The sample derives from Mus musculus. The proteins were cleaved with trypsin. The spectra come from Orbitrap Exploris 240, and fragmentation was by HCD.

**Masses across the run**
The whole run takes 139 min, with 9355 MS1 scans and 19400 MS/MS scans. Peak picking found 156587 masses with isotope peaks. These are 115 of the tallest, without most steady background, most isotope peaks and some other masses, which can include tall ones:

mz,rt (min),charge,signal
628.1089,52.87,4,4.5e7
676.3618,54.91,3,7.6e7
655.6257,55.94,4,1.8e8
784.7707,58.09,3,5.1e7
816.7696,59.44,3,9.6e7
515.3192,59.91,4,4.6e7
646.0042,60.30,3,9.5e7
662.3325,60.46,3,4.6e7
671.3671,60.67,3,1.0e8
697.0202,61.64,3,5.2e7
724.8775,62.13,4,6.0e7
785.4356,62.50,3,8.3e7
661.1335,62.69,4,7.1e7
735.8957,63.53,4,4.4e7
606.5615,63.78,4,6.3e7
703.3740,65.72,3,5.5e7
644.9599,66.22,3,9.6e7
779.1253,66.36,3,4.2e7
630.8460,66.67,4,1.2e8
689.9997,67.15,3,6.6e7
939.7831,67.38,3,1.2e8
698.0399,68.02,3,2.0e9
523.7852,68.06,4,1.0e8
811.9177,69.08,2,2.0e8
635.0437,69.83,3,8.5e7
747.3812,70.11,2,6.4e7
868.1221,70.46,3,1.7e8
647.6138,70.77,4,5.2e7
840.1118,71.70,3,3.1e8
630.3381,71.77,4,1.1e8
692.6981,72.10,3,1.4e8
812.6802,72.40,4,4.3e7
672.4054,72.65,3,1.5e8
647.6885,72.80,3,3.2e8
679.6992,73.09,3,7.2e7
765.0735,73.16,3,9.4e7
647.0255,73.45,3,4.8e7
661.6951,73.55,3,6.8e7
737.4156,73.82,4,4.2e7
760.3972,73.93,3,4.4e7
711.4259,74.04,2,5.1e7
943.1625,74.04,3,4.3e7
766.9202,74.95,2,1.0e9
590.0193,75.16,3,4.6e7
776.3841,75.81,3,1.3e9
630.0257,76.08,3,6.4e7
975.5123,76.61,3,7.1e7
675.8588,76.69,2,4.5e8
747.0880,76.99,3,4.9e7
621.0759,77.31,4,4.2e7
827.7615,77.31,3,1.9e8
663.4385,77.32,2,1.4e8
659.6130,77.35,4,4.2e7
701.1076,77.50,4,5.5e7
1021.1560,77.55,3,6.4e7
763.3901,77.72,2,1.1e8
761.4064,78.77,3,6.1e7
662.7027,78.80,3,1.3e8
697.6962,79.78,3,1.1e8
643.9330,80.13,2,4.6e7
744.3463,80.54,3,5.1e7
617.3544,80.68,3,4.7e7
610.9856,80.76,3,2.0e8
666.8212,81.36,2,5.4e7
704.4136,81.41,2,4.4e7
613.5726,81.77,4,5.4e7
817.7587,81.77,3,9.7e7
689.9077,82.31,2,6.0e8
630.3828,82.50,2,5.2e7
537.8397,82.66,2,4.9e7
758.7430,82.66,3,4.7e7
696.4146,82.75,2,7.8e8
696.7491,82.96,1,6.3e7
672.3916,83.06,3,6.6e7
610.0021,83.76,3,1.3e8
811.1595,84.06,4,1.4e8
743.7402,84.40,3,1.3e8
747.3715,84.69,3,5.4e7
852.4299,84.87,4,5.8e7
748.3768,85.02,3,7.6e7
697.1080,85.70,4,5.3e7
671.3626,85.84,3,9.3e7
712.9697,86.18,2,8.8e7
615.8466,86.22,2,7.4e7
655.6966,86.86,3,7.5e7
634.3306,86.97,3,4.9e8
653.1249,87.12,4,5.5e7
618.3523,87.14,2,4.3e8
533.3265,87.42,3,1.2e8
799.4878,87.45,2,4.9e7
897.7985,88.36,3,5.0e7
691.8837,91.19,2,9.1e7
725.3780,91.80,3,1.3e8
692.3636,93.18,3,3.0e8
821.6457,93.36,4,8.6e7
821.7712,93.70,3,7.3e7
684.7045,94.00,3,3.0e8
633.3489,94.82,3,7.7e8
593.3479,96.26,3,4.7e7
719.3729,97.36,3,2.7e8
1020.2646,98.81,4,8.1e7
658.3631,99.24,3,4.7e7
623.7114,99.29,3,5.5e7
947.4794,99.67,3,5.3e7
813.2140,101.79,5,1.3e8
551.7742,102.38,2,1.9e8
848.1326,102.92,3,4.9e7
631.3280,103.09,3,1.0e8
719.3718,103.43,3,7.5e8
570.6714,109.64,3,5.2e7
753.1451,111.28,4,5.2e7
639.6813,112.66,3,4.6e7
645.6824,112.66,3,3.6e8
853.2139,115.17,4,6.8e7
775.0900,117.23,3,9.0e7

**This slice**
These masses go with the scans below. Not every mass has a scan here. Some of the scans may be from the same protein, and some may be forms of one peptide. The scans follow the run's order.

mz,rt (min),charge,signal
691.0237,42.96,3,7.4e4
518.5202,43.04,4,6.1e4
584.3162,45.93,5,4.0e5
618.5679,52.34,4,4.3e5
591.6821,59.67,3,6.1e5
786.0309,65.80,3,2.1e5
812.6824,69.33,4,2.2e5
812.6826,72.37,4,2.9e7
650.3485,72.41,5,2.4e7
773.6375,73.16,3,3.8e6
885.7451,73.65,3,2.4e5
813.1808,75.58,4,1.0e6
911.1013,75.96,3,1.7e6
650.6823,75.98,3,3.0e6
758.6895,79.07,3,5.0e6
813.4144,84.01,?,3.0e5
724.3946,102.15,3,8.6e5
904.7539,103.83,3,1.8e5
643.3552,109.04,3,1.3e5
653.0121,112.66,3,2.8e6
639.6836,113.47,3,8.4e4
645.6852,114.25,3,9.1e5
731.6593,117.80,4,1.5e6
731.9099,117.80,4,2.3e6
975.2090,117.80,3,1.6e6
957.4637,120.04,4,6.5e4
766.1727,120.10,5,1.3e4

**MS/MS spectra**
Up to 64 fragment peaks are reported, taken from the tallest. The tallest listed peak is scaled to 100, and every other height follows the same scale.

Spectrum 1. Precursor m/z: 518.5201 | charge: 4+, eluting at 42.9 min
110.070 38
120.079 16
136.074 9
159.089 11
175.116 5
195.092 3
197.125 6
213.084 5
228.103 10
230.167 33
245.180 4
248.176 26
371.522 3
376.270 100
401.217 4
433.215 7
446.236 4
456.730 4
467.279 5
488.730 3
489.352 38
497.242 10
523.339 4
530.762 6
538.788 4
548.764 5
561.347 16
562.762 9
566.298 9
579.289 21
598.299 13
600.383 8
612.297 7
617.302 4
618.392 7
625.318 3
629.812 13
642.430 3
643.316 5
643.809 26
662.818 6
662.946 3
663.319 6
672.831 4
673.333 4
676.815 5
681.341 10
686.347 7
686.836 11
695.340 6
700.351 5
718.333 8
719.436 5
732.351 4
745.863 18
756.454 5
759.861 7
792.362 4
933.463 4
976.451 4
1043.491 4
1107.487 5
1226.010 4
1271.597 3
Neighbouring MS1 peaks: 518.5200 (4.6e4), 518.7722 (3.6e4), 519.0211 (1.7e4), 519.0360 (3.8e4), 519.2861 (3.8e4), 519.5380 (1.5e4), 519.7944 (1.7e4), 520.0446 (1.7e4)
Proposed sequence: M(ox)IREYRQMVETELK(tmt)
Confidence in the match: 99%
Other candidates: none in contention
Peak identities: y(1) = 376.27; y(2) = 489.35; y(2)^2+ = 245.18; y(3) = 618.39; y(4) = 719.44; b(6)^2+ = 433.22; b(7)^2+ = 497.24; b(8)^2+ = 562.76; b(9)^2+ = 612.30; b(10)^2+ = 676.82; y(3)-H2O = 600.38; b(2)-CH4SO = 197.13; b(7)-NH3 = 976.45; b(7)-NH3^2+ = 488.73; b(8)-NH3 = 1107.49; b(11)-H2O^2+ = 718.33; imm. Y = 136.07; intact tag = 230.17

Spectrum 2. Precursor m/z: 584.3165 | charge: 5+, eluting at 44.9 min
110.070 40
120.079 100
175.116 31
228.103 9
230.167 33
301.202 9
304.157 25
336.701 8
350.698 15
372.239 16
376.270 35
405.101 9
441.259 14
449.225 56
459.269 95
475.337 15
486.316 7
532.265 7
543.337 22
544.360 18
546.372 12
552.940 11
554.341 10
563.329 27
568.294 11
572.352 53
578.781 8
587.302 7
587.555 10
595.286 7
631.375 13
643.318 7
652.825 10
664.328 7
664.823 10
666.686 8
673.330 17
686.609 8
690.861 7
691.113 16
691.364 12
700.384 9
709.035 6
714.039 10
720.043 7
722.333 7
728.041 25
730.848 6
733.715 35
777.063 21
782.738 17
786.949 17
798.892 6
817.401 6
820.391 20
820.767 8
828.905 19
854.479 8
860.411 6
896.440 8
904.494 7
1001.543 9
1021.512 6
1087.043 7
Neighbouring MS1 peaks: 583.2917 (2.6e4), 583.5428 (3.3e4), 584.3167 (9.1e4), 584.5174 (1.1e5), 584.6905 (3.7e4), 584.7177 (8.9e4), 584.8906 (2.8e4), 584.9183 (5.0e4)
Proposed sequence: (tmt)-AASIFGGAK(tmt)PVDTAAREREVEER
Confidence in the match: 99%
Other candidates: none in contention
Peak identities: y(1) = 175.12; y(2) = 304.16; y(4) = 532.27; y(6) = 817.40; y(11)^2+ = 673.33; y(11)^3+ = 449.23; y(12)^2+ = 730.85; y(14)^2+ = 828.91; y(14)^3+ = 552.94; y(18)^3+ = 733.72; y(19)^3+ = 782.74; b(1) = 301.20; b(2) = 372.24; b(3) = 459.27; b(4) = 572.35; b(8) = 904.49; b(9)^2+ = 631.38; b(12)^2+ = 786.95; y(9)-NH3^2+ = 578.78; y(11)-H2O^2+ = 664.33; y(11)-NH3^2+ = 664.82; y(12)-NH3^2+ = 722.33; y(14)-NH3^2+ = 820.39; b(3)-H2O = 441.26; b(4)-H2O = 554.34; a(4) = 544.36; GAK(tmt) internal = 486.32; GGAK(tmt) internal = 543.34; imm. F = 120.08; intact tag = 230.17

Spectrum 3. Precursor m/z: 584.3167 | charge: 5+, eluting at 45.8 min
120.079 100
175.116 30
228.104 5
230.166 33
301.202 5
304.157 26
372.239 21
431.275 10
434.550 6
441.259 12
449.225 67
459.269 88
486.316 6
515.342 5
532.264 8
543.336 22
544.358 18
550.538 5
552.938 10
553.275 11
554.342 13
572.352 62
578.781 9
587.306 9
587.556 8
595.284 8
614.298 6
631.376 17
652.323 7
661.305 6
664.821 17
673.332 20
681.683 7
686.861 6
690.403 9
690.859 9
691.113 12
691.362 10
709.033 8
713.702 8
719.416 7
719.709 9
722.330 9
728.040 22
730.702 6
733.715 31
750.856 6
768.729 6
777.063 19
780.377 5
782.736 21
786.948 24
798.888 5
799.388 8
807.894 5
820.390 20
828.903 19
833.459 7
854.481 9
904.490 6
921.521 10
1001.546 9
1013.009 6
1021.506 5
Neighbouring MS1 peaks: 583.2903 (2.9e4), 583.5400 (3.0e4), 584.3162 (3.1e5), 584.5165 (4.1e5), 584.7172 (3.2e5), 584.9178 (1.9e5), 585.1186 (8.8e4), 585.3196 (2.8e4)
Same precursor as scan 2. Shared peaks include scan 2's y(2), y(4), y(11)^2+, y(11)^3+, y(14)^2+, y(14)^3+, y(18)^3+ and y(19)^3+.
Proposed sequence: (tmt)-AASIFGGAK(tmt)PVDTAAREREVEER
Confidence in the match: 99%
Other candidates: none in contention
Peak identities: y(1) = 175.12; y(2) = 304.16; y(4) = 532.26; y(5) = 661.31; y(11)^2+ = 673.33; y(11)^3+ = 449.23; y(13)^2+ = 780.38; y(14)^2+ = 828.90; y(14)^3+ = 552.94; y(18)^3+ = 733.72; y(19)^3+ = 782.74; b(1) = 301.20; b(2) = 372.24; b(3) = 459.27; b(4) = 572.35; b(5) = 719.42; b(7) = 833.46; b(8) = 904.49; b(9)^2+ = 631.38; b(12)^2+ = 786.95; y(6)-H2O = 799.39; y(9)-NH3^2+ = 578.78; y(10)-NH3^2+ = 614.30; y(11)-NH3^2+ = 664.82; y(12)-NH3^2+ = 722.33; y(14)-NH3^2+ = 820.39; b(3)-H2O = 441.26; b(4)-H2O = 554.34; a(3) = 431.28; a(4) = 544.36; GAK(tmt) internal = 486.32; GGAK(tmt) internal = 543.34; imm. F = 120.08; intact tag = 230.17; y(14)^3+ M+1 = 553.28

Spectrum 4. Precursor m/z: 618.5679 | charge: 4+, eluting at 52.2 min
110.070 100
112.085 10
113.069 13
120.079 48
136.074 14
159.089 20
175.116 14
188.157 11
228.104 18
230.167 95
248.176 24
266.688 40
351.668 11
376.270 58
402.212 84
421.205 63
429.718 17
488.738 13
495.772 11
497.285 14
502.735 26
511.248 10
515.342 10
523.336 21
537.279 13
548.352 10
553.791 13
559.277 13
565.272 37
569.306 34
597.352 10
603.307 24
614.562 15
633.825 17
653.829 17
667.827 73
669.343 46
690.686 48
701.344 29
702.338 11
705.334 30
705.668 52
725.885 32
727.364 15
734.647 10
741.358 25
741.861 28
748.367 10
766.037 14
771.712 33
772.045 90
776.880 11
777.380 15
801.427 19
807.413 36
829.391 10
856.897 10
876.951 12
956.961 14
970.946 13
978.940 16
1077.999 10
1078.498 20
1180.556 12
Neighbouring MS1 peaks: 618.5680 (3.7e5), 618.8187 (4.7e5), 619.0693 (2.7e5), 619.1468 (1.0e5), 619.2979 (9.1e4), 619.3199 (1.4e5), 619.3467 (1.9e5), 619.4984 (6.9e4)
Proposed sequence: (tmt)-GDYHRYLAEFATGNDRK(tmt)
Confidence in the match: 99%
Other candidates: none in contention
Peak identities: y(1) = 376.27; y(2)^2+ = 266.69; y(7)^2+ = 495.77; y(8)^2+ = 569.31; y(9)^2+ = 633.83; y(10)^2+ = 669.34; y(11)^2+ = 725.89; y(12)^2+ = 807.41; y(15)^3+ = 690.69; b(2) = 402.21; b(3) = 565.27; b(4)^2+ = 351.67; b(5)^2+ = 429.72; b(6)^2+ = 511.25; b(8)^2+ = 603.31; b(9)^2+ = 667.83; b(10)^2+ = 741.36; b(11)^2+ = 776.88; y(2)-NH3 = 515.34; y(5)-NH3 = 801.43; y(13)-NH3^2+ = 876.95; b(5)-NH3^2+ = 421.21; b(6)-NH3^2+ = 502.74; b(7)-NH3^2+ = 559.28; a(3) = 537.28; imm. H = 110.07; imm. R-NH3 = 112.09; imm. F = 120.08; imm. Y = 136.07; intact tag = 230.17; b(10)^2+ M+1 = 741.86; b(11)^2+ M+1 = 777.38

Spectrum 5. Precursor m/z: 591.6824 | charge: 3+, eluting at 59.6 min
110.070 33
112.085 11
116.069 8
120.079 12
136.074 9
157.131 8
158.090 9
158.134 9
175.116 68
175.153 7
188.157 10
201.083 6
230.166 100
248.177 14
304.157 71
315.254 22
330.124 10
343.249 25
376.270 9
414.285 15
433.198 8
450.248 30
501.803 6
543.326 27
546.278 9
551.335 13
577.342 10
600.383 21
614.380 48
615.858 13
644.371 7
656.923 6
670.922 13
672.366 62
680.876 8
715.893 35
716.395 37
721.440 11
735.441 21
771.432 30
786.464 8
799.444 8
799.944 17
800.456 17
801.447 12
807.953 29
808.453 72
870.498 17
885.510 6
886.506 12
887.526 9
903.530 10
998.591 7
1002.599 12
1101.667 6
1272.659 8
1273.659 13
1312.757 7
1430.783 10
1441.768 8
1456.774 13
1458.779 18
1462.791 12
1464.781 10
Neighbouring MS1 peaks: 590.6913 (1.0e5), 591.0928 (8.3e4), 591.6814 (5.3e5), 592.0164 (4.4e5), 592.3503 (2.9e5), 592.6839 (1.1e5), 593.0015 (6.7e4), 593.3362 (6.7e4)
Proposed sequence: (tmt)-IAEEVVK(tmt)IEER
Confidence in the match: 99%
Other candidates: none in contention
Peak identities: y(1) = 175.12; y(2) = 304.16; y(3) = 433.20; y(4) = 546.28; y(5) = 903.53; y(6) = 1002.60; y(6)^2+ = 501.80; y(7) = 1101.67; y(7)^2+ = 551.34; y(8)^2+ = 615.86; y(10) = 1430.78; y(10)^2+ = 715.89; b(1) = 343.25; b(2) = 414.29; b(3) = 543.33; b(4) = 672.37; b(5) = 771.43; b(6) = 870.50; b(7)^2+ = 614.38; b(8)^2+ = 670.92; b(9)^2+ = 735.44; y(1)-NH3 = 158.09; y(5)-NH3 = 886.51; a(1) = 315.25; a(4) = 644.37; AE internal = 201.08; AEE internal = 330.12; K(tmt)IE internal = 600.38; imm. R-NH3 = 112.09; intact tag = 230.17; y(10)^2+ M+1 = 716.40

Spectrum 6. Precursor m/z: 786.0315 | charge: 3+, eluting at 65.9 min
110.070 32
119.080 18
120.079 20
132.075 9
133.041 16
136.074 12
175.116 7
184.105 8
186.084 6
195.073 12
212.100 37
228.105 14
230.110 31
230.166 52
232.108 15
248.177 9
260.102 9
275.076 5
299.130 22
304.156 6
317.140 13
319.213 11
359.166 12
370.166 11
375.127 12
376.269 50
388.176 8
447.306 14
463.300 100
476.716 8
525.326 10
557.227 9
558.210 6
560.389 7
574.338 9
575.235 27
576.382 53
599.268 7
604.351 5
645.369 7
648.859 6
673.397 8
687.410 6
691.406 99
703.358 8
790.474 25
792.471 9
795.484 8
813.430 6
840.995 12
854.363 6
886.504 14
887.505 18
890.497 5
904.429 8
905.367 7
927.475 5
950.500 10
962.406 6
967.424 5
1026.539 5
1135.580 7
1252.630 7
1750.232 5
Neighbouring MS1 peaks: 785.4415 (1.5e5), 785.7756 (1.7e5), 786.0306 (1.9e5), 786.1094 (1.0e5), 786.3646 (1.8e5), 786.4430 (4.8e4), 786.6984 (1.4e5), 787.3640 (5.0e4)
Proposed sequence: TQSAPNFTDMQANC(cam)VDISK(tmt)
Confidence in the match: 99%
Other candidates: none in contention
Peak identities: y(1) = 376.27; y(2) = 463.30; y(3) = 576.38; y(4) = 691.41; y(5) = 790.47; y(6) = 950.50; y(8) = 1135.58; b(2) = 230.11; b(3) = 317.14; b(4) = 388.18; b(6) = 599.27; b(9) = 962.41; y(4)-H2O = 673.40; b(2)-H2O = 212.10; b(3)-H2O = 299.13; b(4)-H2O = 370.17; AN internal = 186.08; MQ-CO internal = 232.11; MQ internal = 260.10; NC(cam) internal = 275.08; PNF internal = 359.17; DMQ internal = 375.13; PNFTD internal = 575.24; imm. F = 120.08; imm. C(cam) = 133.04; intact tag = 230.17

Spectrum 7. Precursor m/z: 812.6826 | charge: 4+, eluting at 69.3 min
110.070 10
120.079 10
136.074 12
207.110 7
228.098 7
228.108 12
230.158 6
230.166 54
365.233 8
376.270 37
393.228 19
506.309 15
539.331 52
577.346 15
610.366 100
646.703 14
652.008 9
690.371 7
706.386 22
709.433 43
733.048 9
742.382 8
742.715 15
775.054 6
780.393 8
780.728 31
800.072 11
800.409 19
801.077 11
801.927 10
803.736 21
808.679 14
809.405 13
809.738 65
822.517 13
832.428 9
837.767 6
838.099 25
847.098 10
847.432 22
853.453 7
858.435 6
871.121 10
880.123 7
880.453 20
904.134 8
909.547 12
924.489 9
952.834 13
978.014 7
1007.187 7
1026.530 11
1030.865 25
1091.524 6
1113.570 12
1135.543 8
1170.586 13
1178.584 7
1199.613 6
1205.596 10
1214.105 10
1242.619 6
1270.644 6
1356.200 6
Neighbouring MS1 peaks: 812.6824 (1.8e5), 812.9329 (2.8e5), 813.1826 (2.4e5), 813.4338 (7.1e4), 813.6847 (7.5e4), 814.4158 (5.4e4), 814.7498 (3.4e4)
Proposed sequence: (tmt)-YLAEFATGNDRK(tmt)EAAENSLVAYK(tmt)
Confidence in the match: 99%
Other candidates: none in contention
Peak identities: y(1) = 376.27; y(2) = 539.33; y(3) = 610.37; y(4) = 709.43; y(5) = 822.52; y(6) = 909.55; b(1) = 393.23; b(2) = 506.31; b(3) = 577.35; b(4) = 706.39; b(5) = 853.45; b(6) = 924.49; b(13)^3+ = 652.01; b(16)^3+ = 742.38; b(17)^3+ = 780.39; b(18)^3+ = 809.41; b(19)^3+ = 847.10; b(20)^3+ = 880.12; b(9)-H2O = 1178.58; a(1) = 365.23; imm. F = 120.08; imm. Y = 136.07; intact tag = 230.17; b(16)^3+ M+1 = 742.72; b(19)^3+ M+1 = 847.43; b(20)^3+ M+1 = 880.45

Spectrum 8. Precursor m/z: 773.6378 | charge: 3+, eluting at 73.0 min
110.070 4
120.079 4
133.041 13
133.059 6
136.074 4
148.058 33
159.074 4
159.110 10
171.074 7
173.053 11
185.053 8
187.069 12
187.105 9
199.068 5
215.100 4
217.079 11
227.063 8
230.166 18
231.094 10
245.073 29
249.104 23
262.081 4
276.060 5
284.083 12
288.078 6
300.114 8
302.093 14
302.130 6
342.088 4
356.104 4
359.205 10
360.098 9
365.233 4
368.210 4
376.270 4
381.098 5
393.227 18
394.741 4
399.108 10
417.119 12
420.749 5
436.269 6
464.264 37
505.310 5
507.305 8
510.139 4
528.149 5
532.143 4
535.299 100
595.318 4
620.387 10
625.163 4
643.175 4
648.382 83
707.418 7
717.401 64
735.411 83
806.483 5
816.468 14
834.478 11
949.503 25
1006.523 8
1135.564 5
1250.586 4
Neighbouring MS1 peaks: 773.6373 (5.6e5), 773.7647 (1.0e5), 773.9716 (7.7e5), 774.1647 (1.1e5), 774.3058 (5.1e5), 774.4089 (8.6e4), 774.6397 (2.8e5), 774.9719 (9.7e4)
Proposed sequence: (tmt)-YAALSVDGEDEDEGDDC(cam)TE
Confidence in the match: 99%
Other candidates: none in contention
Peak identities: y(1) = 148.06; y(2) = 249.10; b(1) = 393.23; b(2) = 464.26; b(3) = 535.30; b(4) = 648.38; b(5) = 735.41; b(6) = 834.48; b(7) = 949.50; b(8) = 1006.52; b(9) = 1135.56; b(10) = 1250.59; y(2)-H2O = 231.09; b(5)-H2O = 717.40; b(6)-H2O = 816.47; a(1) = 365.23; a(2) = 436.27; a(3) = 507.31; a(4) = 620.39; a(5) = 707.42; a(6) = 806.48; GE-CO internal = 159.07; SV-CO internal = 159.11; DG internal = 173.05; GE internal = 187.07; SV internal = 187.11; VD internal = 215.10; ED-CO internal = 217.08; ED-H2O internal = 227.06; ED internal = 245.07; C(cam)T internal = 262.08; DC(cam) internal = 276.06; DGE-H2O internal = 284.08; GDD internal = 288.08; DGE internal = 302.09; SVD internal = 302.13; DED-H2O internal = 342.09; DED internal = 360.10; DGED internal = 417.12; imm. C(cam) = 133.04; imm. Y = 136.07; intact tag = 230.17

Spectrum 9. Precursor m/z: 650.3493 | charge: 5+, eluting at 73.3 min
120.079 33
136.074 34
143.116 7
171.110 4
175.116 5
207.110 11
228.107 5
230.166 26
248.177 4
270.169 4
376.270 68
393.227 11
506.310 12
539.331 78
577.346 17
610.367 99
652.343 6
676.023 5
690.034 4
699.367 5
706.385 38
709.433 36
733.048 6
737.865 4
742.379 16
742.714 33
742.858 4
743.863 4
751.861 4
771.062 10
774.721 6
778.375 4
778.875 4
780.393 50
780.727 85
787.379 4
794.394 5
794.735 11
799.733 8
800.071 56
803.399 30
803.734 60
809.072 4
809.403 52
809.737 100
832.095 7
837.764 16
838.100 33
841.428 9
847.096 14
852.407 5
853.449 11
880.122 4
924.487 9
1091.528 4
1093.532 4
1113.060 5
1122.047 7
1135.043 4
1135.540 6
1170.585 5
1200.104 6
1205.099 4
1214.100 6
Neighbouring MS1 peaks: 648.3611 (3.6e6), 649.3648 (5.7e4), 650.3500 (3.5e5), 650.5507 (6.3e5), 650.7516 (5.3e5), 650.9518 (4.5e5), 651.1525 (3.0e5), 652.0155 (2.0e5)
Same neutral mass as scan 7, in a different charge state, but 4 min later. Shared peaks include scan 7's b(17)^3+, b(18)^3+, b(19)^3+, b(20)^3+, y(1), y(2), y(3) and y(4).
Proposed sequence: (tmt)-YLAEFATGNDRK(tmt)EAAENSLVAYK(tmt)
Confidence in the match: 99%
Other candidates: none in contention
Peak identities: y(1) = 376.27; y(2) = 539.33; y(2)^2+ = 270.17; y(3) = 610.37; y(4) = 709.43; b(1) = 393.23; b(2) = 506.31; b(3) = 577.35; b(4) = 706.39; b(5) = 853.45; b(6) = 924.49; b(15)^3+ = 699.37; b(16)^2+ = 1113.06; b(16)^3+ = 742.38; b(17)^3+ = 780.39; b(18)^3+ = 809.40; b(19)^3+ = 847.10; b(20)^3+ = 880.12; VA-CO internal = 143.12; VA internal = 171.11; imm. F = 120.08; imm. Y = 136.07; intact tag = 230.17; b(16)^3+ M+1 = 742.71; b(17)^3+ M+1 = 780.73; b(18)^3+ M+1 = 809.74

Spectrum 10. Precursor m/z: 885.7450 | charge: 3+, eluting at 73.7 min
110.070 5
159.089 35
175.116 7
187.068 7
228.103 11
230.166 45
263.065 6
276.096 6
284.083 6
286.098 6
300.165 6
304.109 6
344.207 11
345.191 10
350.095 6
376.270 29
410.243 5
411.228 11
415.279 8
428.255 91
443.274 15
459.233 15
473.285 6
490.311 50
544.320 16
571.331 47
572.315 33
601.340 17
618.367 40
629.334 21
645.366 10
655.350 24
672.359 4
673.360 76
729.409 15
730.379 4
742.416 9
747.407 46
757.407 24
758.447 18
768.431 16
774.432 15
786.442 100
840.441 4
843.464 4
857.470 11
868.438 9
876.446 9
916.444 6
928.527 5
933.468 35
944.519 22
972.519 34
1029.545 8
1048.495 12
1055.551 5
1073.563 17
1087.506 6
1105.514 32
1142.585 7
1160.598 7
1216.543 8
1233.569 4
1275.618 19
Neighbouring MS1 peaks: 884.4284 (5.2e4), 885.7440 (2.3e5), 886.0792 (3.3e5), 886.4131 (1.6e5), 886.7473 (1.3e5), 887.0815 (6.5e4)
Proposed sequence: (tmt)-DNLTLWTSDM(ox)QGDGEEQNK(tmt)
Confidence in the match: 99%
Other candidates: none in contention
Peak identities: y(1) = 376.27; y(2) = 490.31; y(3) = 618.37; y(4) = 747.41; y(5) = 876.45; y(6) = 933.47; y(7) = 1048.50; y(8) = 1105.51; y(9) = 1233.57; b(1) = 345.19; b(2) = 459.23; b(3) = 572.32; b(4) = 673.36; b(5) = 786.44; b(6) = 972.52; b(7) = 1073.56; b(8) = 1160.60; b(9) = 1275.62; y(2)-NH3 = 473.29; y(3)-NH3 = 601.34; y(4)-NH3 = 730.38; y(6)-NH3 = 916.44; y(8)-H2O = 1087.51; y(9)-NH3 = 1216.54; b(4)-H2O = 655.35; b(5)-H2O = 768.43; b(7)-H2O = 1055.55; b(8)-H2O = 1142.59; a(3) = 544.32; a(4) = 645.37; a(5) = 758.45; a(6) = 944.52; GE internal = 187.07; DM(ox) internal = 263.07; M(ox)Q internal = 276.10; TSD-H2O internal = 286.10; LW internal = 300.17; TSD internal = 304.11; SDM(ox) internal = 350.10; imm. W = 159.09; intact tag = 230.17

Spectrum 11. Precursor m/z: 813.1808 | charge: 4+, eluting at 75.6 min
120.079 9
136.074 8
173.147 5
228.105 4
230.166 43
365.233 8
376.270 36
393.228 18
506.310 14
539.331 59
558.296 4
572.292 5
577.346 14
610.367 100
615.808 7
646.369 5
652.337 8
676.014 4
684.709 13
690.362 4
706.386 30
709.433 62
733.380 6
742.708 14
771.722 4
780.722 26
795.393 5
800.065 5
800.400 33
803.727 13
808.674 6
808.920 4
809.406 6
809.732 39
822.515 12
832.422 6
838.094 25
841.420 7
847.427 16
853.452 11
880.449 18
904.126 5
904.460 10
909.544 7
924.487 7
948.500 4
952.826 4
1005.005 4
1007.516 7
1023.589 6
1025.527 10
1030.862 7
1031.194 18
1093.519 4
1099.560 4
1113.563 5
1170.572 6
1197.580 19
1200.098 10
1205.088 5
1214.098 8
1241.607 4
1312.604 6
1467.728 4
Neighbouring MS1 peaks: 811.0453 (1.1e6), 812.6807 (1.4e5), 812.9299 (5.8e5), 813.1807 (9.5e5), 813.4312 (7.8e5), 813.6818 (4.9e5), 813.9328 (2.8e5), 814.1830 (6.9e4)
Proposed sequence: (tmt)-YLAEFATGN(deam)DRK(tmt)EAAENSLVAYK(tmt) selected as M+1
Confidence in the match: 90%
Other candidates: none in contention
Peak identities: y(1) = 376.27; y(2) = 539.33; y(3) = 610.37; y(4) = 709.43; y(5) = 822.52; y(6) = 909.54; y(7) = 1023.59; y(13)^3+ = 646.37; y(14)^3+ = 684.71; y(22)^3+ = 952.83; b(1) = 393.23; b(2) = 506.31; b(3) = 577.35; b(4) = 706.39; b(5) = 853.45; b(6) = 924.49; b(7) = 1025.53; b(9) = 1197.58; b(10) = 1312.60; b(13)^3+ = 652.34; b(14)^3+ = 676.01; b(16)^2+ = 1113.56; b(16)^3+ = 742.71; b(17)^2+ = 1170.57; b(17)^3+ = 780.72; b(18)^2+ = 1214.10; b(18)^3+ = 809.73; b(19)^3+ = 847.43; b(20)^3+ = 880.45; b(21)^3+ = 904.13; b(7)-H2O = 1007.52; b(14)-NH3^2+ = 1005.01; b(18)-H2O^2+ = 1205.09; a(1) = 365.23; p-NH3^4+ = 808.67; imm. F = 120.08; imm. Y = 136.07; intact tag = 230.17; p-NH3^4+ M+1 = 808.92; b(21)^3+ M+1 = 904.46

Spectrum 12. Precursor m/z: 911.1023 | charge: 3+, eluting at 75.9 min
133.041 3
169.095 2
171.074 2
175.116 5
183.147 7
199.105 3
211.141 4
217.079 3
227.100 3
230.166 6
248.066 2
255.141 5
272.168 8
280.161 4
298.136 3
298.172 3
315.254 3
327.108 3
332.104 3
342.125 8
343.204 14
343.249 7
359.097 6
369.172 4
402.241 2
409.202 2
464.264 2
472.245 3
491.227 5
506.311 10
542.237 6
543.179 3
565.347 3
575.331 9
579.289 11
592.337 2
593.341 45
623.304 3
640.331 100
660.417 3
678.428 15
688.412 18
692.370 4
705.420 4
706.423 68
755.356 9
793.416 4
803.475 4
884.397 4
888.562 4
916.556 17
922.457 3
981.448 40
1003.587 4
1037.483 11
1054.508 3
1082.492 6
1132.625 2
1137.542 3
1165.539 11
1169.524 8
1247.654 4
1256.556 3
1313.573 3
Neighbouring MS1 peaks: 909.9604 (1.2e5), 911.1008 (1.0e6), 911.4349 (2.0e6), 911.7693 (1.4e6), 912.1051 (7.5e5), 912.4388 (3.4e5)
Proposed sequence: (tmt)-IYSIPISEDGGGGSSTPEDPAEAPR
Confidence in the match: 99%
Other candidates: none in contention
Peak identities: y(1) = 175.12; y(2) = 272.17; y(3) = 343.20; y(4) = 472.25; y(6) = 640.33; y(7) = 755.36; y(8) = 884.40; y(9) = 981.45; y(9)^2+ = 491.23; y(10) = 1082.49; y(11) = 1169.52; y(12) = 1256.56; y(13) = 1313.57; b(1) = 343.25; b(2) = 506.31; b(3) = 593.34; b(4) = 706.42; b(5) = 803.48; b(6) = 916.56; b(7) = 1003.59; b(8) = 1132.63; b(9) = 1247.65; y(2)-NH3 = 255.14; y(6)-NH3 = 623.30; b(3)-H2O = 575.33; b(4)-H2O = 688.41; a(1) = 315.25; a(3) = 565.35; a(4) = 678.43; a(6) = 888.56; PA internal = 169.10; IP-CO internal = 183.15; TP internal = 199.11; IP internal = 211.14; SE internal = 217.08; PE internal = 227.10; SIP-H2O internal = 280.16; PAE internal = 298.14; SIP internal = 298.17; SED internal = 332.10; PED internal = 342.13; PAEA internal = 369.17; PISED internal = 542.24; intact tag = 230.17

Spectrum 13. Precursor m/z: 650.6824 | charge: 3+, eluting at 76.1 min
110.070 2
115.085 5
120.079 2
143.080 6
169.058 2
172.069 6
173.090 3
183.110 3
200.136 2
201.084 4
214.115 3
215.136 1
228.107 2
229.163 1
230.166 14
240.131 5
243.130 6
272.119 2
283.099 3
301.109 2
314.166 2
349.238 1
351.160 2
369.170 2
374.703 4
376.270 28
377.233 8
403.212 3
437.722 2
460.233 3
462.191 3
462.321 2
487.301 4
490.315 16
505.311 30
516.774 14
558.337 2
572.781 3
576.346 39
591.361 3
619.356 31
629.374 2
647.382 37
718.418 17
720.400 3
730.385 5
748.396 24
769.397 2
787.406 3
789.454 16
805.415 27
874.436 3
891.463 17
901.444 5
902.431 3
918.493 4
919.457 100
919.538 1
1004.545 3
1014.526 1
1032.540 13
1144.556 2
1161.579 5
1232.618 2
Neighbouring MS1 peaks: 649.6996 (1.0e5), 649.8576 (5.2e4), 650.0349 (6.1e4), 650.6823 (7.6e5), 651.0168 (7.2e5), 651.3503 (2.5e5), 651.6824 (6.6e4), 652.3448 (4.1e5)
Proposed sequence: (tmt)-FLEEGNLEAAAAEK(tmt)
Confidence in the match: 99%
Other candidates: none in contention
Peak identities: y(1) = 376.27; y(2) = 505.31; y(3) = 576.35; y(4) = 647.38; y(5) = 718.42; y(6) = 789.45; y(7) = 918.49; y(13)^2+ = 787.41; b(1) = 377.23; b(2) = 490.32; b(3) = 619.36; b(4) = 748.40; b(5) = 805.42; b(6) = 919.46; b(7) = 1032.54; b(8) = 1161.58; b(9) = 1232.62; y(2)-H2O = 487.30; y(3)-H2O = 558.34; y(4)-H2O = 629.37; b(4)-H2O = 730.39; b(6)-H2O = 901.44; b(6)-NH3 = 902.43; b(7)-H2O = 1014.53; b(8)-NH3 = 1144.56; a(1) = 349.24; a(2) = 462.32; a(3) = 591.36; a(4) = 720.40; a(6) = 891.46; a(7) = 1004.55; AA-CO internal = 115.09; AA internal = 143.08; GN internal = 172.07; EA-CO internal = 173.09; EA internal = 201.08; AAA internal = 214.12; LE-CO internal = 215.14; LE internal = 243.13; EAA internal = 272.12; EGN-H2O internal = 283.10; EGN internal = 301.11; LEA internal = 314.17; imm. F = 120.08; intact tag = 230.17

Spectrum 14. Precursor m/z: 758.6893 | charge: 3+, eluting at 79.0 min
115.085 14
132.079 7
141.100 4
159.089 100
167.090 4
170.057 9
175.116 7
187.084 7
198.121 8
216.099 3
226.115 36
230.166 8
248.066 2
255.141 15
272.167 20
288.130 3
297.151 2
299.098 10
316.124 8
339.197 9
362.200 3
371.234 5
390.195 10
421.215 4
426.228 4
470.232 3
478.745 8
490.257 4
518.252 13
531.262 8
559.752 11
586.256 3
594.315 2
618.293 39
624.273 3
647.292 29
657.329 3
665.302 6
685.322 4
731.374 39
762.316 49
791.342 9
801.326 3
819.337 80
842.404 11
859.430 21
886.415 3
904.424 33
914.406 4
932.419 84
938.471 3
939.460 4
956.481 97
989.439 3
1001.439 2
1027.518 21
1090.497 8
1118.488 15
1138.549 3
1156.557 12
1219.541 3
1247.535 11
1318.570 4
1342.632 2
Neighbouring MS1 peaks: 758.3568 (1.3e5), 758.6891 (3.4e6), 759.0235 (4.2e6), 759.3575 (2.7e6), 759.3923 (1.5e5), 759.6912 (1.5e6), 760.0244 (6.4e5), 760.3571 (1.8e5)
Proposed sequence: (tmt)-C(cam)QEN(deam)GLWEAPQISC(cam)VPR
Confidence in the match: 99%
Other candidates: none in contention
Peak identities: y(1) = 175.12; y(2) = 272.17; y(3) = 371.23; y(4) = 531.26; y(5) = 618.29; y(6) = 731.37; y(7) = 859.43; y(8) = 956.48; y(8)^2+ = 478.75; y(9) = 1027.52; y(10) = 1156.56; y(11) = 1342.63; b(1) = 390.20; b(2) = 518.25; b(3) = 647.29; b(4) = 762.32; b(5) = 819.34; b(6) = 932.42; b(7) = 1118.49; b(8) = 1247.54; b(9) = 1318.57; y(2)-NH3 = 255.14; y(7)-NH3 = 842.40; y(7)-H2O^2+ = 421.22; y(8)-H2O = 938.47; y(8)-NH3 = 939.46; y(8)-NH3^2+ = 470.23; y(10)-H2O = 1138.55; b(5)-H2O = 801.33; b(6)-H2O = 914.41; a(1) = 362.20; a(2) = 490.26; a(5) = 791.34; a(6) = 904.42; a(7) = 1090.50; a(8) = 1219.54; PQ-CO internal = 198.12; PQ internal = 226.12; SC(cam) internal = 248.07; WE-CO internal = 288.13; APQ internal = 297.15; WE internal = 316.12; PQI internal = 339.20; PQIS internal = 426.23; PQISC(cam) internal = 586.26; PQISC(cam)V internal = 685.32; imm. W = 159.09; intact tag = 230.17

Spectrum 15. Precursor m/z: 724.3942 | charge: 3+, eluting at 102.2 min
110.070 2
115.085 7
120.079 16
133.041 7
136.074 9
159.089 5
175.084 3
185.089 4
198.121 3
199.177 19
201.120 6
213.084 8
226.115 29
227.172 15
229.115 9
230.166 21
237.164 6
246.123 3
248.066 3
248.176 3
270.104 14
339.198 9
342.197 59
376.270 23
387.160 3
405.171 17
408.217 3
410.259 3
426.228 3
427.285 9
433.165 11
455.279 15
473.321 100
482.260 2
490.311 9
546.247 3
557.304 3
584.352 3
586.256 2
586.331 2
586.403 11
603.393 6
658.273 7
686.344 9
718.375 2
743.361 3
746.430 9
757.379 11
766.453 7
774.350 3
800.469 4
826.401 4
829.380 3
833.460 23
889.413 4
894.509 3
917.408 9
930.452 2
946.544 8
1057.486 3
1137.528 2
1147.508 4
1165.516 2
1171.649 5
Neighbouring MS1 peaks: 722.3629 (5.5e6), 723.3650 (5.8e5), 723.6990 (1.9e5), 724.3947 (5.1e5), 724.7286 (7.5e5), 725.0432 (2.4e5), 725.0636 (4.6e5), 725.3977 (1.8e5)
Proposed sequence: IIDLIPDGYPQISC(cam)LPK(tmt)
Confidence in the match: 99%
Other candidates: none in contention
Peak identities: y(1) = 376.27; y(2) = 473.32; y(2)^2+ = 237.16; y(3) = 586.40; y(4) = 746.43; y(5) = 833.46; y(6) = 946.54; y(8) = 1171.65; y(8)^2+ = 586.33; b(2) = 227.17; b(3) = 342.20; b(4) = 455.28; a(2) = 199.18; a(4) = 427.29; PD-CO internal = 185.09; PQ-CO internal = 198.12; IS internal = 201.12; PD internal = 213.08; PQ internal = 226.12; ID internal = 229.12; SC(cam) internal = 248.07; PDG internal = 270.10; PQI internal = 339.20; PQIS internal = 426.23; PDGY internal = 433.17; PQISC(cam) internal = 586.26; PDGYPQ internal = 658.27; imm. C(cam) = 133.04; imm. Y = 136.07; intact tag = 230.17

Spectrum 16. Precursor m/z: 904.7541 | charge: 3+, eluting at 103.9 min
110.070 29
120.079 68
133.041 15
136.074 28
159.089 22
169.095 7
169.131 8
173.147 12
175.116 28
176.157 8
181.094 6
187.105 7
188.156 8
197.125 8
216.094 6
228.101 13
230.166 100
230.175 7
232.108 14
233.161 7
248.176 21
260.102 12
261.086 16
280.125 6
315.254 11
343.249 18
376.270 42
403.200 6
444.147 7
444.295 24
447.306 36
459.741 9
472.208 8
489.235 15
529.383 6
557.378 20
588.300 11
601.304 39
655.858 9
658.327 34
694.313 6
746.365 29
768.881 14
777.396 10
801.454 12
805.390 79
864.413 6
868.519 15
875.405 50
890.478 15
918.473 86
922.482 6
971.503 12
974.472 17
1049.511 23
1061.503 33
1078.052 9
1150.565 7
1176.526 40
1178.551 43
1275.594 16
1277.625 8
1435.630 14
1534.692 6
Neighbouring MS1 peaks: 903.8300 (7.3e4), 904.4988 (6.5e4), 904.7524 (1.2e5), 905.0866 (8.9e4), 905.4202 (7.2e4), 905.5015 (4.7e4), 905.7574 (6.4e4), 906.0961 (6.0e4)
Proposed sequence: (tmt)-AGAGN(deam)GFLMEVC(cam)VDSVESAVNAER
Confidence in the match: 95%
Other candidates: none in contention
Peak identities: y(1) = 175.12; y(4) = 489.24; y(5) = 588.30; y(7) = 746.37; y(8) = 875.41; y(9) = 974.47; y(10) = 1061.50; y(11) = 1176.53; y(12) = 1275.59; y(13) = 1435.63; y(14) = 1534.69; b(5) = 601.30; b(6) = 658.33; b(7) = 805.39; b(8) = 918.47; b(9) = 1049.51; b(10) = 1178.55; b(11) = 1277.63; y(4)-NH3 = 472.21; a(7) = 777.40; a(8) = 890.48; SV-H2O internal = 169.10; SV internal = 187.11; VC(cam)-CO internal = 232.11; VC(cam) internal = 260.10; ME internal = 261.09; imm. F = 120.08; imm. C(cam) = 133.04; intact tag = 230.17

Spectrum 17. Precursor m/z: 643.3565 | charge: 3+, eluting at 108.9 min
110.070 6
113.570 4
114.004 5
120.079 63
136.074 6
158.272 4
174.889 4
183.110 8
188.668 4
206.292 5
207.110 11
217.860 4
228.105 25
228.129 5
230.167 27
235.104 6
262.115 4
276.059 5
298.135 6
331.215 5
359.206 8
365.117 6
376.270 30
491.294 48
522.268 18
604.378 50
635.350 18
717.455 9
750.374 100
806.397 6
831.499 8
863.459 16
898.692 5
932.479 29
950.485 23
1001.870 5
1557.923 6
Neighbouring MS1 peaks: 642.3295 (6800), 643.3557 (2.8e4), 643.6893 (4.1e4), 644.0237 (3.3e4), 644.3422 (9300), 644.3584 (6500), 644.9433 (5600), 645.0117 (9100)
Proposed sequence: (tmt)-EYLDISFNILDK(tmt)
Confidence in the match: 99%
Other candidates: none in contention
Peak identities: y(1) = 376.27; y(2) = 491.29; y(3) = 604.38; y(4) = 717.46; y(5) = 831.50; b(1) = 359.21; b(2) = 522.27; b(3) = 635.35; b(4) = 750.37; b(5) = 863.46; b(6) = 950.49; b(6)-H2O = 932.48; a(1) = 331.22; SF-CO internal = 207.11; NI internal = 228.13; SF internal = 235.10; FN internal = 262.12; imm. F = 120.08; imm. Y = 136.07; intact tag = 230.17

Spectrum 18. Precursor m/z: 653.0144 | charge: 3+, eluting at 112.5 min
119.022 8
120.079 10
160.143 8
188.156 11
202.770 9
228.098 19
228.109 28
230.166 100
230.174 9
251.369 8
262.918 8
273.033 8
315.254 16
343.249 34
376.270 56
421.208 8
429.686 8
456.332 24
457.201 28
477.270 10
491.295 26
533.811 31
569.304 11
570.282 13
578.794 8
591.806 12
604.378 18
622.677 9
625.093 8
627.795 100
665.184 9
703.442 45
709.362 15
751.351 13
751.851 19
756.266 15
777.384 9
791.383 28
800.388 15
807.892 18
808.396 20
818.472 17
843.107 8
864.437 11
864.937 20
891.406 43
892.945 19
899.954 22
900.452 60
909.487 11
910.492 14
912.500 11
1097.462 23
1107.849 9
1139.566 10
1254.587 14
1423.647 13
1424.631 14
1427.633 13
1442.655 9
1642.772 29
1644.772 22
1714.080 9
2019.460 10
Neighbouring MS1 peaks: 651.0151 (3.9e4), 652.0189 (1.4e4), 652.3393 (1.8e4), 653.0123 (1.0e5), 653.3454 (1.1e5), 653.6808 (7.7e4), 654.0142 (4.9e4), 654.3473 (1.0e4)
Proposed sequence: unassigned

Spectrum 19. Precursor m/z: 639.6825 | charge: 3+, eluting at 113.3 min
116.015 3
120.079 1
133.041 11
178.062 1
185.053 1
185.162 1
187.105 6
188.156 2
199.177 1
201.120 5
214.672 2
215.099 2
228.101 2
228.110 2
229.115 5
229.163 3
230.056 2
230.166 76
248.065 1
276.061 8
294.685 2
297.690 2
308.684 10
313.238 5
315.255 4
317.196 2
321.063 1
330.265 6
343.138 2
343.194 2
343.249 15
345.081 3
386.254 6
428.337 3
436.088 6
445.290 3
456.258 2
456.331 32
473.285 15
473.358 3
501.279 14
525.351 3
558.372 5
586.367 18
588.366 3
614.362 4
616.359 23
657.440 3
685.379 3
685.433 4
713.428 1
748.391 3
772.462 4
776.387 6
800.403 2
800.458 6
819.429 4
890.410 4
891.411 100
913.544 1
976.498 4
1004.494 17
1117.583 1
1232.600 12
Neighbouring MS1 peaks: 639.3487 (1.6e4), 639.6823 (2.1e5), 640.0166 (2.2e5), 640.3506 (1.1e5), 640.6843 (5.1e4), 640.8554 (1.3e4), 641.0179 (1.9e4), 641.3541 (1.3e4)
Proposed sequence: (tmt)-LIC(cam)C(cam)DILDVLD(-h2o)K(tmt)
Confidence in the match: 90%
Other candidates: none in contention
Peak identities: y(2) = 473.29; y(3) = 586.37; y(4) = 685.43; y(5) = 800.46; y(6) = 913.54; b(1) = 343.25; b(2) = 456.33; b(3) = 616.36; b(4) = 776.39; b(5) = 891.41; b(6) = 1004.49; b(7) = 1117.58; b(8) = 1232.60; y(2)-NH3 = 456.26; a(1) = 315.26; a(2) = 428.34; a(3) = 588.37; a(4) = 748.39; a(6) = 976.50; DV-CO internal = 187.11; DI-CO internal = 201.12; DV internal = 215.10; DI internal = 229.12; C(cam)D-CO internal = 248.07; C(cam)D internal = 276.06; C(cam)C(cam) internal = 321.06; C(cam)C(cam)D internal = 436.09; imm. C(cam) = 133.04; intact tag = 230.17

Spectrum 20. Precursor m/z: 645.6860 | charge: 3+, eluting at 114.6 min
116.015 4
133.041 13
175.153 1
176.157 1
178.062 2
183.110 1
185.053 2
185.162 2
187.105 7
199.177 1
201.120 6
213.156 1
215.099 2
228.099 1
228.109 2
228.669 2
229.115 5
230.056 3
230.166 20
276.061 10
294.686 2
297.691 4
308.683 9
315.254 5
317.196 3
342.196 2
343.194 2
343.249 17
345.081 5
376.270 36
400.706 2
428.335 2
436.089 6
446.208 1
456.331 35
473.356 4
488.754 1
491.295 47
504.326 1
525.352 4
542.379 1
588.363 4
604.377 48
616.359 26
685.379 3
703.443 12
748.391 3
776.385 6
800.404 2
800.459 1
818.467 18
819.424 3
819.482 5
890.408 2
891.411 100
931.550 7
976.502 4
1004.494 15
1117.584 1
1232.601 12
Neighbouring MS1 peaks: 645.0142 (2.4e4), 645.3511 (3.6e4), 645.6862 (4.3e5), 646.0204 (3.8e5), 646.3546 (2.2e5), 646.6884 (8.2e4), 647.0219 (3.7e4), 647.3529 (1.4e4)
Compared with scan 19, this peptide measures about 18.01 Da heavier. The peaks in common include that scan's b(1), b(2), b(3), b(4), b(5), b(6), b(7) and b(8). Shifted by that mass: scan 19's y(2) to 491.30, y(3) to 604.38, y(4) to 703.44, y(5) to 818.47, y(6) to 931.55.
Proposed sequence: (tmt)-LIC(cam)C(cam)DILDVLDK(tmt)
Confidence in the match: 99%
Other candidates: none in contention
Peak identities: y(1) = 376.27; y(2) = 491.30; y(3) = 604.38; y(4) = 703.44; y(5) = 818.47; y(6) = 931.55; b(1) = 343.25; b(2) = 456.33; b(3) = 616.36; b(4) = 776.39; b(5) = 891.41; b(6) = 1004.49; b(7) = 1117.58; b(8) = 1232.60; y(5)-H2O = 800.46; a(1) = 315.25; a(2) = 428.34; a(3) = 588.36; a(4) = 748.39; a(6) = 976.50; VL-CO internal = 185.16; DV-CO internal = 187.11; DI-CO internal = 201.12; VL internal = 213.16; DV internal = 215.10; DI internal = 229.12; C(cam)D internal = 276.06; DIL internal = 342.20; C(cam)C(cam)D internal = 436.09; imm. C(cam) = 133.04; intact tag = 230.17

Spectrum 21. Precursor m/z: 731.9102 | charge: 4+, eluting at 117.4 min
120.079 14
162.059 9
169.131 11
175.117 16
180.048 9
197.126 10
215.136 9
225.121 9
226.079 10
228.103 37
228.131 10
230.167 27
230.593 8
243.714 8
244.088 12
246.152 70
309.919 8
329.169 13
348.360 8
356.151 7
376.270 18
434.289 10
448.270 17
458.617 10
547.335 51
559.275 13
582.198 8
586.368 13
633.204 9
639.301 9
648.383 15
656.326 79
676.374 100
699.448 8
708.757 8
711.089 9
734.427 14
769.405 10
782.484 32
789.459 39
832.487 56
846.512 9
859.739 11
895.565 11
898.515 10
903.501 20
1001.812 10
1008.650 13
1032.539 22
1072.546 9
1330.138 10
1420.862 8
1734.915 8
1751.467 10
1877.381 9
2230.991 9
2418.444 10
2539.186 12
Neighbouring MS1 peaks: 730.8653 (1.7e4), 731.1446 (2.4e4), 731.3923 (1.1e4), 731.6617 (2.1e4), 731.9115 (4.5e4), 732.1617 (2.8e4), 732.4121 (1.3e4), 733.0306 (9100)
Proposed sequence: (tmt)-FAVELNELDPVLK(tmt)DLLPPTDAR selected as M+1
Confidence in the match: 99%
Other candidates: none in contention
Peak identities: y(1) = 175.12; y(2) = 246.15; y(5) = 559.28; y(6) = 656.33; y(7) = 769.41; y(11)^2+ = 734.43; y(13)^2+ = 832.49; b(2) = 448.27; b(3) = 547.34; b(4) = 676.37; b(5) = 789.46; b(6) = 903.50; b(7) = 1032.54; y(6)-NH3 = 639.30; a(4) = 648.38; PV-CO internal = 169.13; PV internal = 197.13; NE-H2O internal = 226.08; LN internal = 228.13; NE internal = 244.09; LK(tmt)D internal = 586.37; LK(tmt)DL internal = 699.45; PVLK(tmt)D internal = 782.48; PVLK(tmt)DL internal = 895.57; imm. F = 120.08; intact tag = 230.17

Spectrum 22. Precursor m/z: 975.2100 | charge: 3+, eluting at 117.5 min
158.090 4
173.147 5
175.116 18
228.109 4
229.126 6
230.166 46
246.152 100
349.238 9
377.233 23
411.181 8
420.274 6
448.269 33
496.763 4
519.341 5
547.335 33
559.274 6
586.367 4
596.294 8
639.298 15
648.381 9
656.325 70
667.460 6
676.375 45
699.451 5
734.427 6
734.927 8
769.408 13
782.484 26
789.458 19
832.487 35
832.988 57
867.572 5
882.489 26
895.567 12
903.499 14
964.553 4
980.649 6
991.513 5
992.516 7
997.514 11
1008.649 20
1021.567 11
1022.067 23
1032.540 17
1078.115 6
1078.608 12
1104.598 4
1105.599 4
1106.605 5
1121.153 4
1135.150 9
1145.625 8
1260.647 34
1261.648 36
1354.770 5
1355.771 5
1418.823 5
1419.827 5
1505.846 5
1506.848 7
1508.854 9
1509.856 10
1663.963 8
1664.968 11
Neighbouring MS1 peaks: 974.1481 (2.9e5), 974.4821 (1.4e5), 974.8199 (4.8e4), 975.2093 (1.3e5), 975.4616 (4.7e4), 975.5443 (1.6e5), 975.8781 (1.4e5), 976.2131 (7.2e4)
Proposed sequence: (tmt)-FAVELNELDPVLK(tmt)DLLPPTDAR
Confidence in the match: 99%
Other candidates: none in contention
Peak identities: y(1) = 175.12; y(2) = 246.15; y(5) = 559.27; y(6) = 656.33; y(7) = 769.41; y(8) = 882.49; y(9) = 997.51; y(10) = 1354.77; y(11)^2+ = 734.43; y(13) = 1663.96; y(13)^2+ = 832.49; b(1) = 377.23; b(2) = 448.27; b(3) = 547.34; b(4) = 676.38; b(5) = 789.46; b(6) = 903.50; b(7) = 1032.54; b(8) = 1145.63; b(9) = 1260.65; b(14)^2+ = 1021.57; b(15)^2+ = 1078.12; y(1)-NH3 = 158.09; y(2)-NH3 = 229.13; y(6)-NH3 = 639.30; a(1) = 349.24; a(2) = 420.27; a(3) = 519.34; a(4) = 648.38; PPTD internal = 411.18; LK(tmt)D internal = 586.37; PVLK(tmt) internal = 667.46; LK(tmt)DL internal = 699.45; PVLK(tmt)D internal = 782.48; PVLK(tmt)DL internal = 895.57; intact tag = 230.17; y(11)^2+ M+1 = 734.93; y(13)^2+ M+1 = 832.99; b(14)^2+ M+1 = 1022.07; b(15)^2+ M+1 = 1078.61; b(9) M+1 = 1261.65; y(10) M+1 = 1355.77; y(13) M+1 = 1664.97

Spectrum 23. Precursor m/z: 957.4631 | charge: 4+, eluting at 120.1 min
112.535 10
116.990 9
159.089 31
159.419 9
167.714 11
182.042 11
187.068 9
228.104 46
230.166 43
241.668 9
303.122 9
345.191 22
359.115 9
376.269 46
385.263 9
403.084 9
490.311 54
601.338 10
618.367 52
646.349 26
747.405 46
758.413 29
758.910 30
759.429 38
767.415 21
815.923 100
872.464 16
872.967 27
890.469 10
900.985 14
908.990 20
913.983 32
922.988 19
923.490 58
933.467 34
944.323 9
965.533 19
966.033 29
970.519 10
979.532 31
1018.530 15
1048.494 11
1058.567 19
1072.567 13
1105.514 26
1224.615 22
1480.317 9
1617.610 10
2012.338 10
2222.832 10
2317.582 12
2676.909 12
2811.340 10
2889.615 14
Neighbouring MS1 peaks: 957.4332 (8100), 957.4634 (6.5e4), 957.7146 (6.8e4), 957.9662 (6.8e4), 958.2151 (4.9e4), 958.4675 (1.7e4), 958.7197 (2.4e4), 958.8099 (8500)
Relative to scan 10, this peptide measures about 1171.61 Da heavier. Shared peaks include scan 10's b(1), y(1), y(2), y(3), y(4), y(6), y(7) and y(8).
Proposed sequence: (tmt)-DSTLIMQLLRDN(deam)LTLWTSDM(ox)QGDGEEQNK(tmt)
Confidence in the match: 95%
Other candidates: none in contention
Peak identities: y(1) = 376.27; y(2) = 490.31; y(3) = 618.37; y(4) = 747.41; y(6) = 933.47; y(7) = 1048.49; y(8) = 1105.51; b(1) = 345.19; b(4) = 646.35; b(5) = 759.43; b(6) = 890.47; b(7) = 1018.53; b(11)^2+ = 758.41; b(12)^2+ = 815.92; b(13)^2+ = 872.46; b(14)^2+ = 922.99; b(15)^2+ = 979.53; b(16)^2+ = 1072.57; y(3)-NH3 = 601.34; b(14)-H2O^2+ = 913.98; b(15)-H2O^2+ = 970.52; GE internal = 187.07; GDGE internal = 359.12; imm. W = 159.09; intact tag = 230.17; b(11)^2+ M+1 = 758.91; b(13)^2+ M+1 = 872.97

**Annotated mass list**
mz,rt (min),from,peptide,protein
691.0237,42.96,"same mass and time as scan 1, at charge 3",M(ox)IREYRQMVETELK(tmt),Ywhae
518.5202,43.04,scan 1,M(ox)IREYRQMVETELK(tmt),Ywhae
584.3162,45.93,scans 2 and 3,(tmt)-AASIFGGAK(tmt)PVDTAAREREVEER,Eif4b
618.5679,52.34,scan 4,(tmt)-GDYHRYLAEFATGNDRK(tmt),Ywhae
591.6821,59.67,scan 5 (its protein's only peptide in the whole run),(tmt)-IAEEVVK(tmt)IEER,Dync2h1 (rests on one peptide)
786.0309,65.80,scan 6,TQSAPNFTDMQANC(cam)VDISK(tmt),Osbpl6
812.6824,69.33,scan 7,(tmt)-YLAEFATGNDRK(tmt)EAAENSLVAYK(tmt),Ywhae
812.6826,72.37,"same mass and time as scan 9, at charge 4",(tmt)-YLAEFATGNDRK(tmt)EAAENSLVAYK(tmt),Ywhae
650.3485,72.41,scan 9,(tmt)-YLAEFATGNDRK(tmt)EAAENSLVAYK(tmt),Ywhae
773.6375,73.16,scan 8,(tmt)-YAALSVDGEDEDEGDDC(cam)TE,Eif4b
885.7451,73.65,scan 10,(tmt)-DNLTLWTSDM(ox)QGDGEEQNK(tmt),Ywhae
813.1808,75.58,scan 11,(tmt)-YLAEFATGN(deam)DRK(tmt)EAAENSLVAYK(tmt) selected as M+1,Ywhae
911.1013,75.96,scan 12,(tmt)-IYSIPISEDGGGGSSTPEDPAEAPR,Bcan
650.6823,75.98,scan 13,(tmt)-FLEEGNLEAAAAEK(tmt),Osbpl6
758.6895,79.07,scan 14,(tmt)-C(cam)QEN(deam)GLWEAPQISC(cam)VPR,Bcan
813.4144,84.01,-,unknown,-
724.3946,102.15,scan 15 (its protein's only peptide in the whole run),IIDLIPDGYPQISC(cam)LPK(tmt),Atp1b3 (rests on one peptide)
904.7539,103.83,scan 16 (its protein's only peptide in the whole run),(tmt)-AGAGN(deam)GFLMEVC(cam)VDSVESAVNAER,Cutc (rests on one peptide)
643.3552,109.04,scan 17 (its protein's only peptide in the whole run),(tmt)-EYLDISFNILDK(tmt),Unc79 (rests on one peptide)
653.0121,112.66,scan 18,unknown,-
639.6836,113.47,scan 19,(tmt)-LIC(cam)C(cam)DILDVLD(-h2o)K(tmt),Ywhae
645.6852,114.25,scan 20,(tmt)-LIC(cam)C(cam)DILDVLDK(tmt),Ywhae
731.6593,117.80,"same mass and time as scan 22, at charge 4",(tmt)-FAVELNELDPVLK(tmt)DLLPPTDAR,Osbpl6
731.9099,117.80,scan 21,(tmt)-FAVELNELDPVLK(tmt)DLLPPTDAR selected as M+1,Osbpl6
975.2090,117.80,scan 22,(tmt)-FAVELNELDPVLK(tmt)DLLPPTDAR,Osbpl6
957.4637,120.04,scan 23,(tmt)-DSTLIMQLLRDN(deam)LTLWTSDM(ox)QGDGEEQNK(tmt),Ywhae
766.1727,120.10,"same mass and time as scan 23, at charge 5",(tmt)-DSTLIMQLLRDN(deam)LTLWTSDM(ox)QGDGEEQNK(tmt),Ywhae

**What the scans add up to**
- Scans 1, 4, 7, 9, 10, 11, 19, 20 and 23: 6 peptides of 14-3-3 protein epsilon (Ywhae, P62259). These scans cover residues 81-106, 126-153 and 216-244 of its 255 residues.
- Scans 2, 3 and 8: 2 peptides of Eukaryotic translation initiation factor 4B (Eif4b, Q8BGD9). These scans cover residues 357-379 and 593-611 of its 611 residues.
- Scans 6, 13, 21 and 22: 3 peptides of Oxysterol-binding protein-related protein 6 (Osbpl6, Q8BXR9). These scans cover residues 288-306, 856-877 and 884-897 of its 959 residues.
- Scans 12 and 14: 2 peptides of Brevican core protein (Bcan, Q61361). These scans cover residues 400-424 and 834-850 of its 883 residues.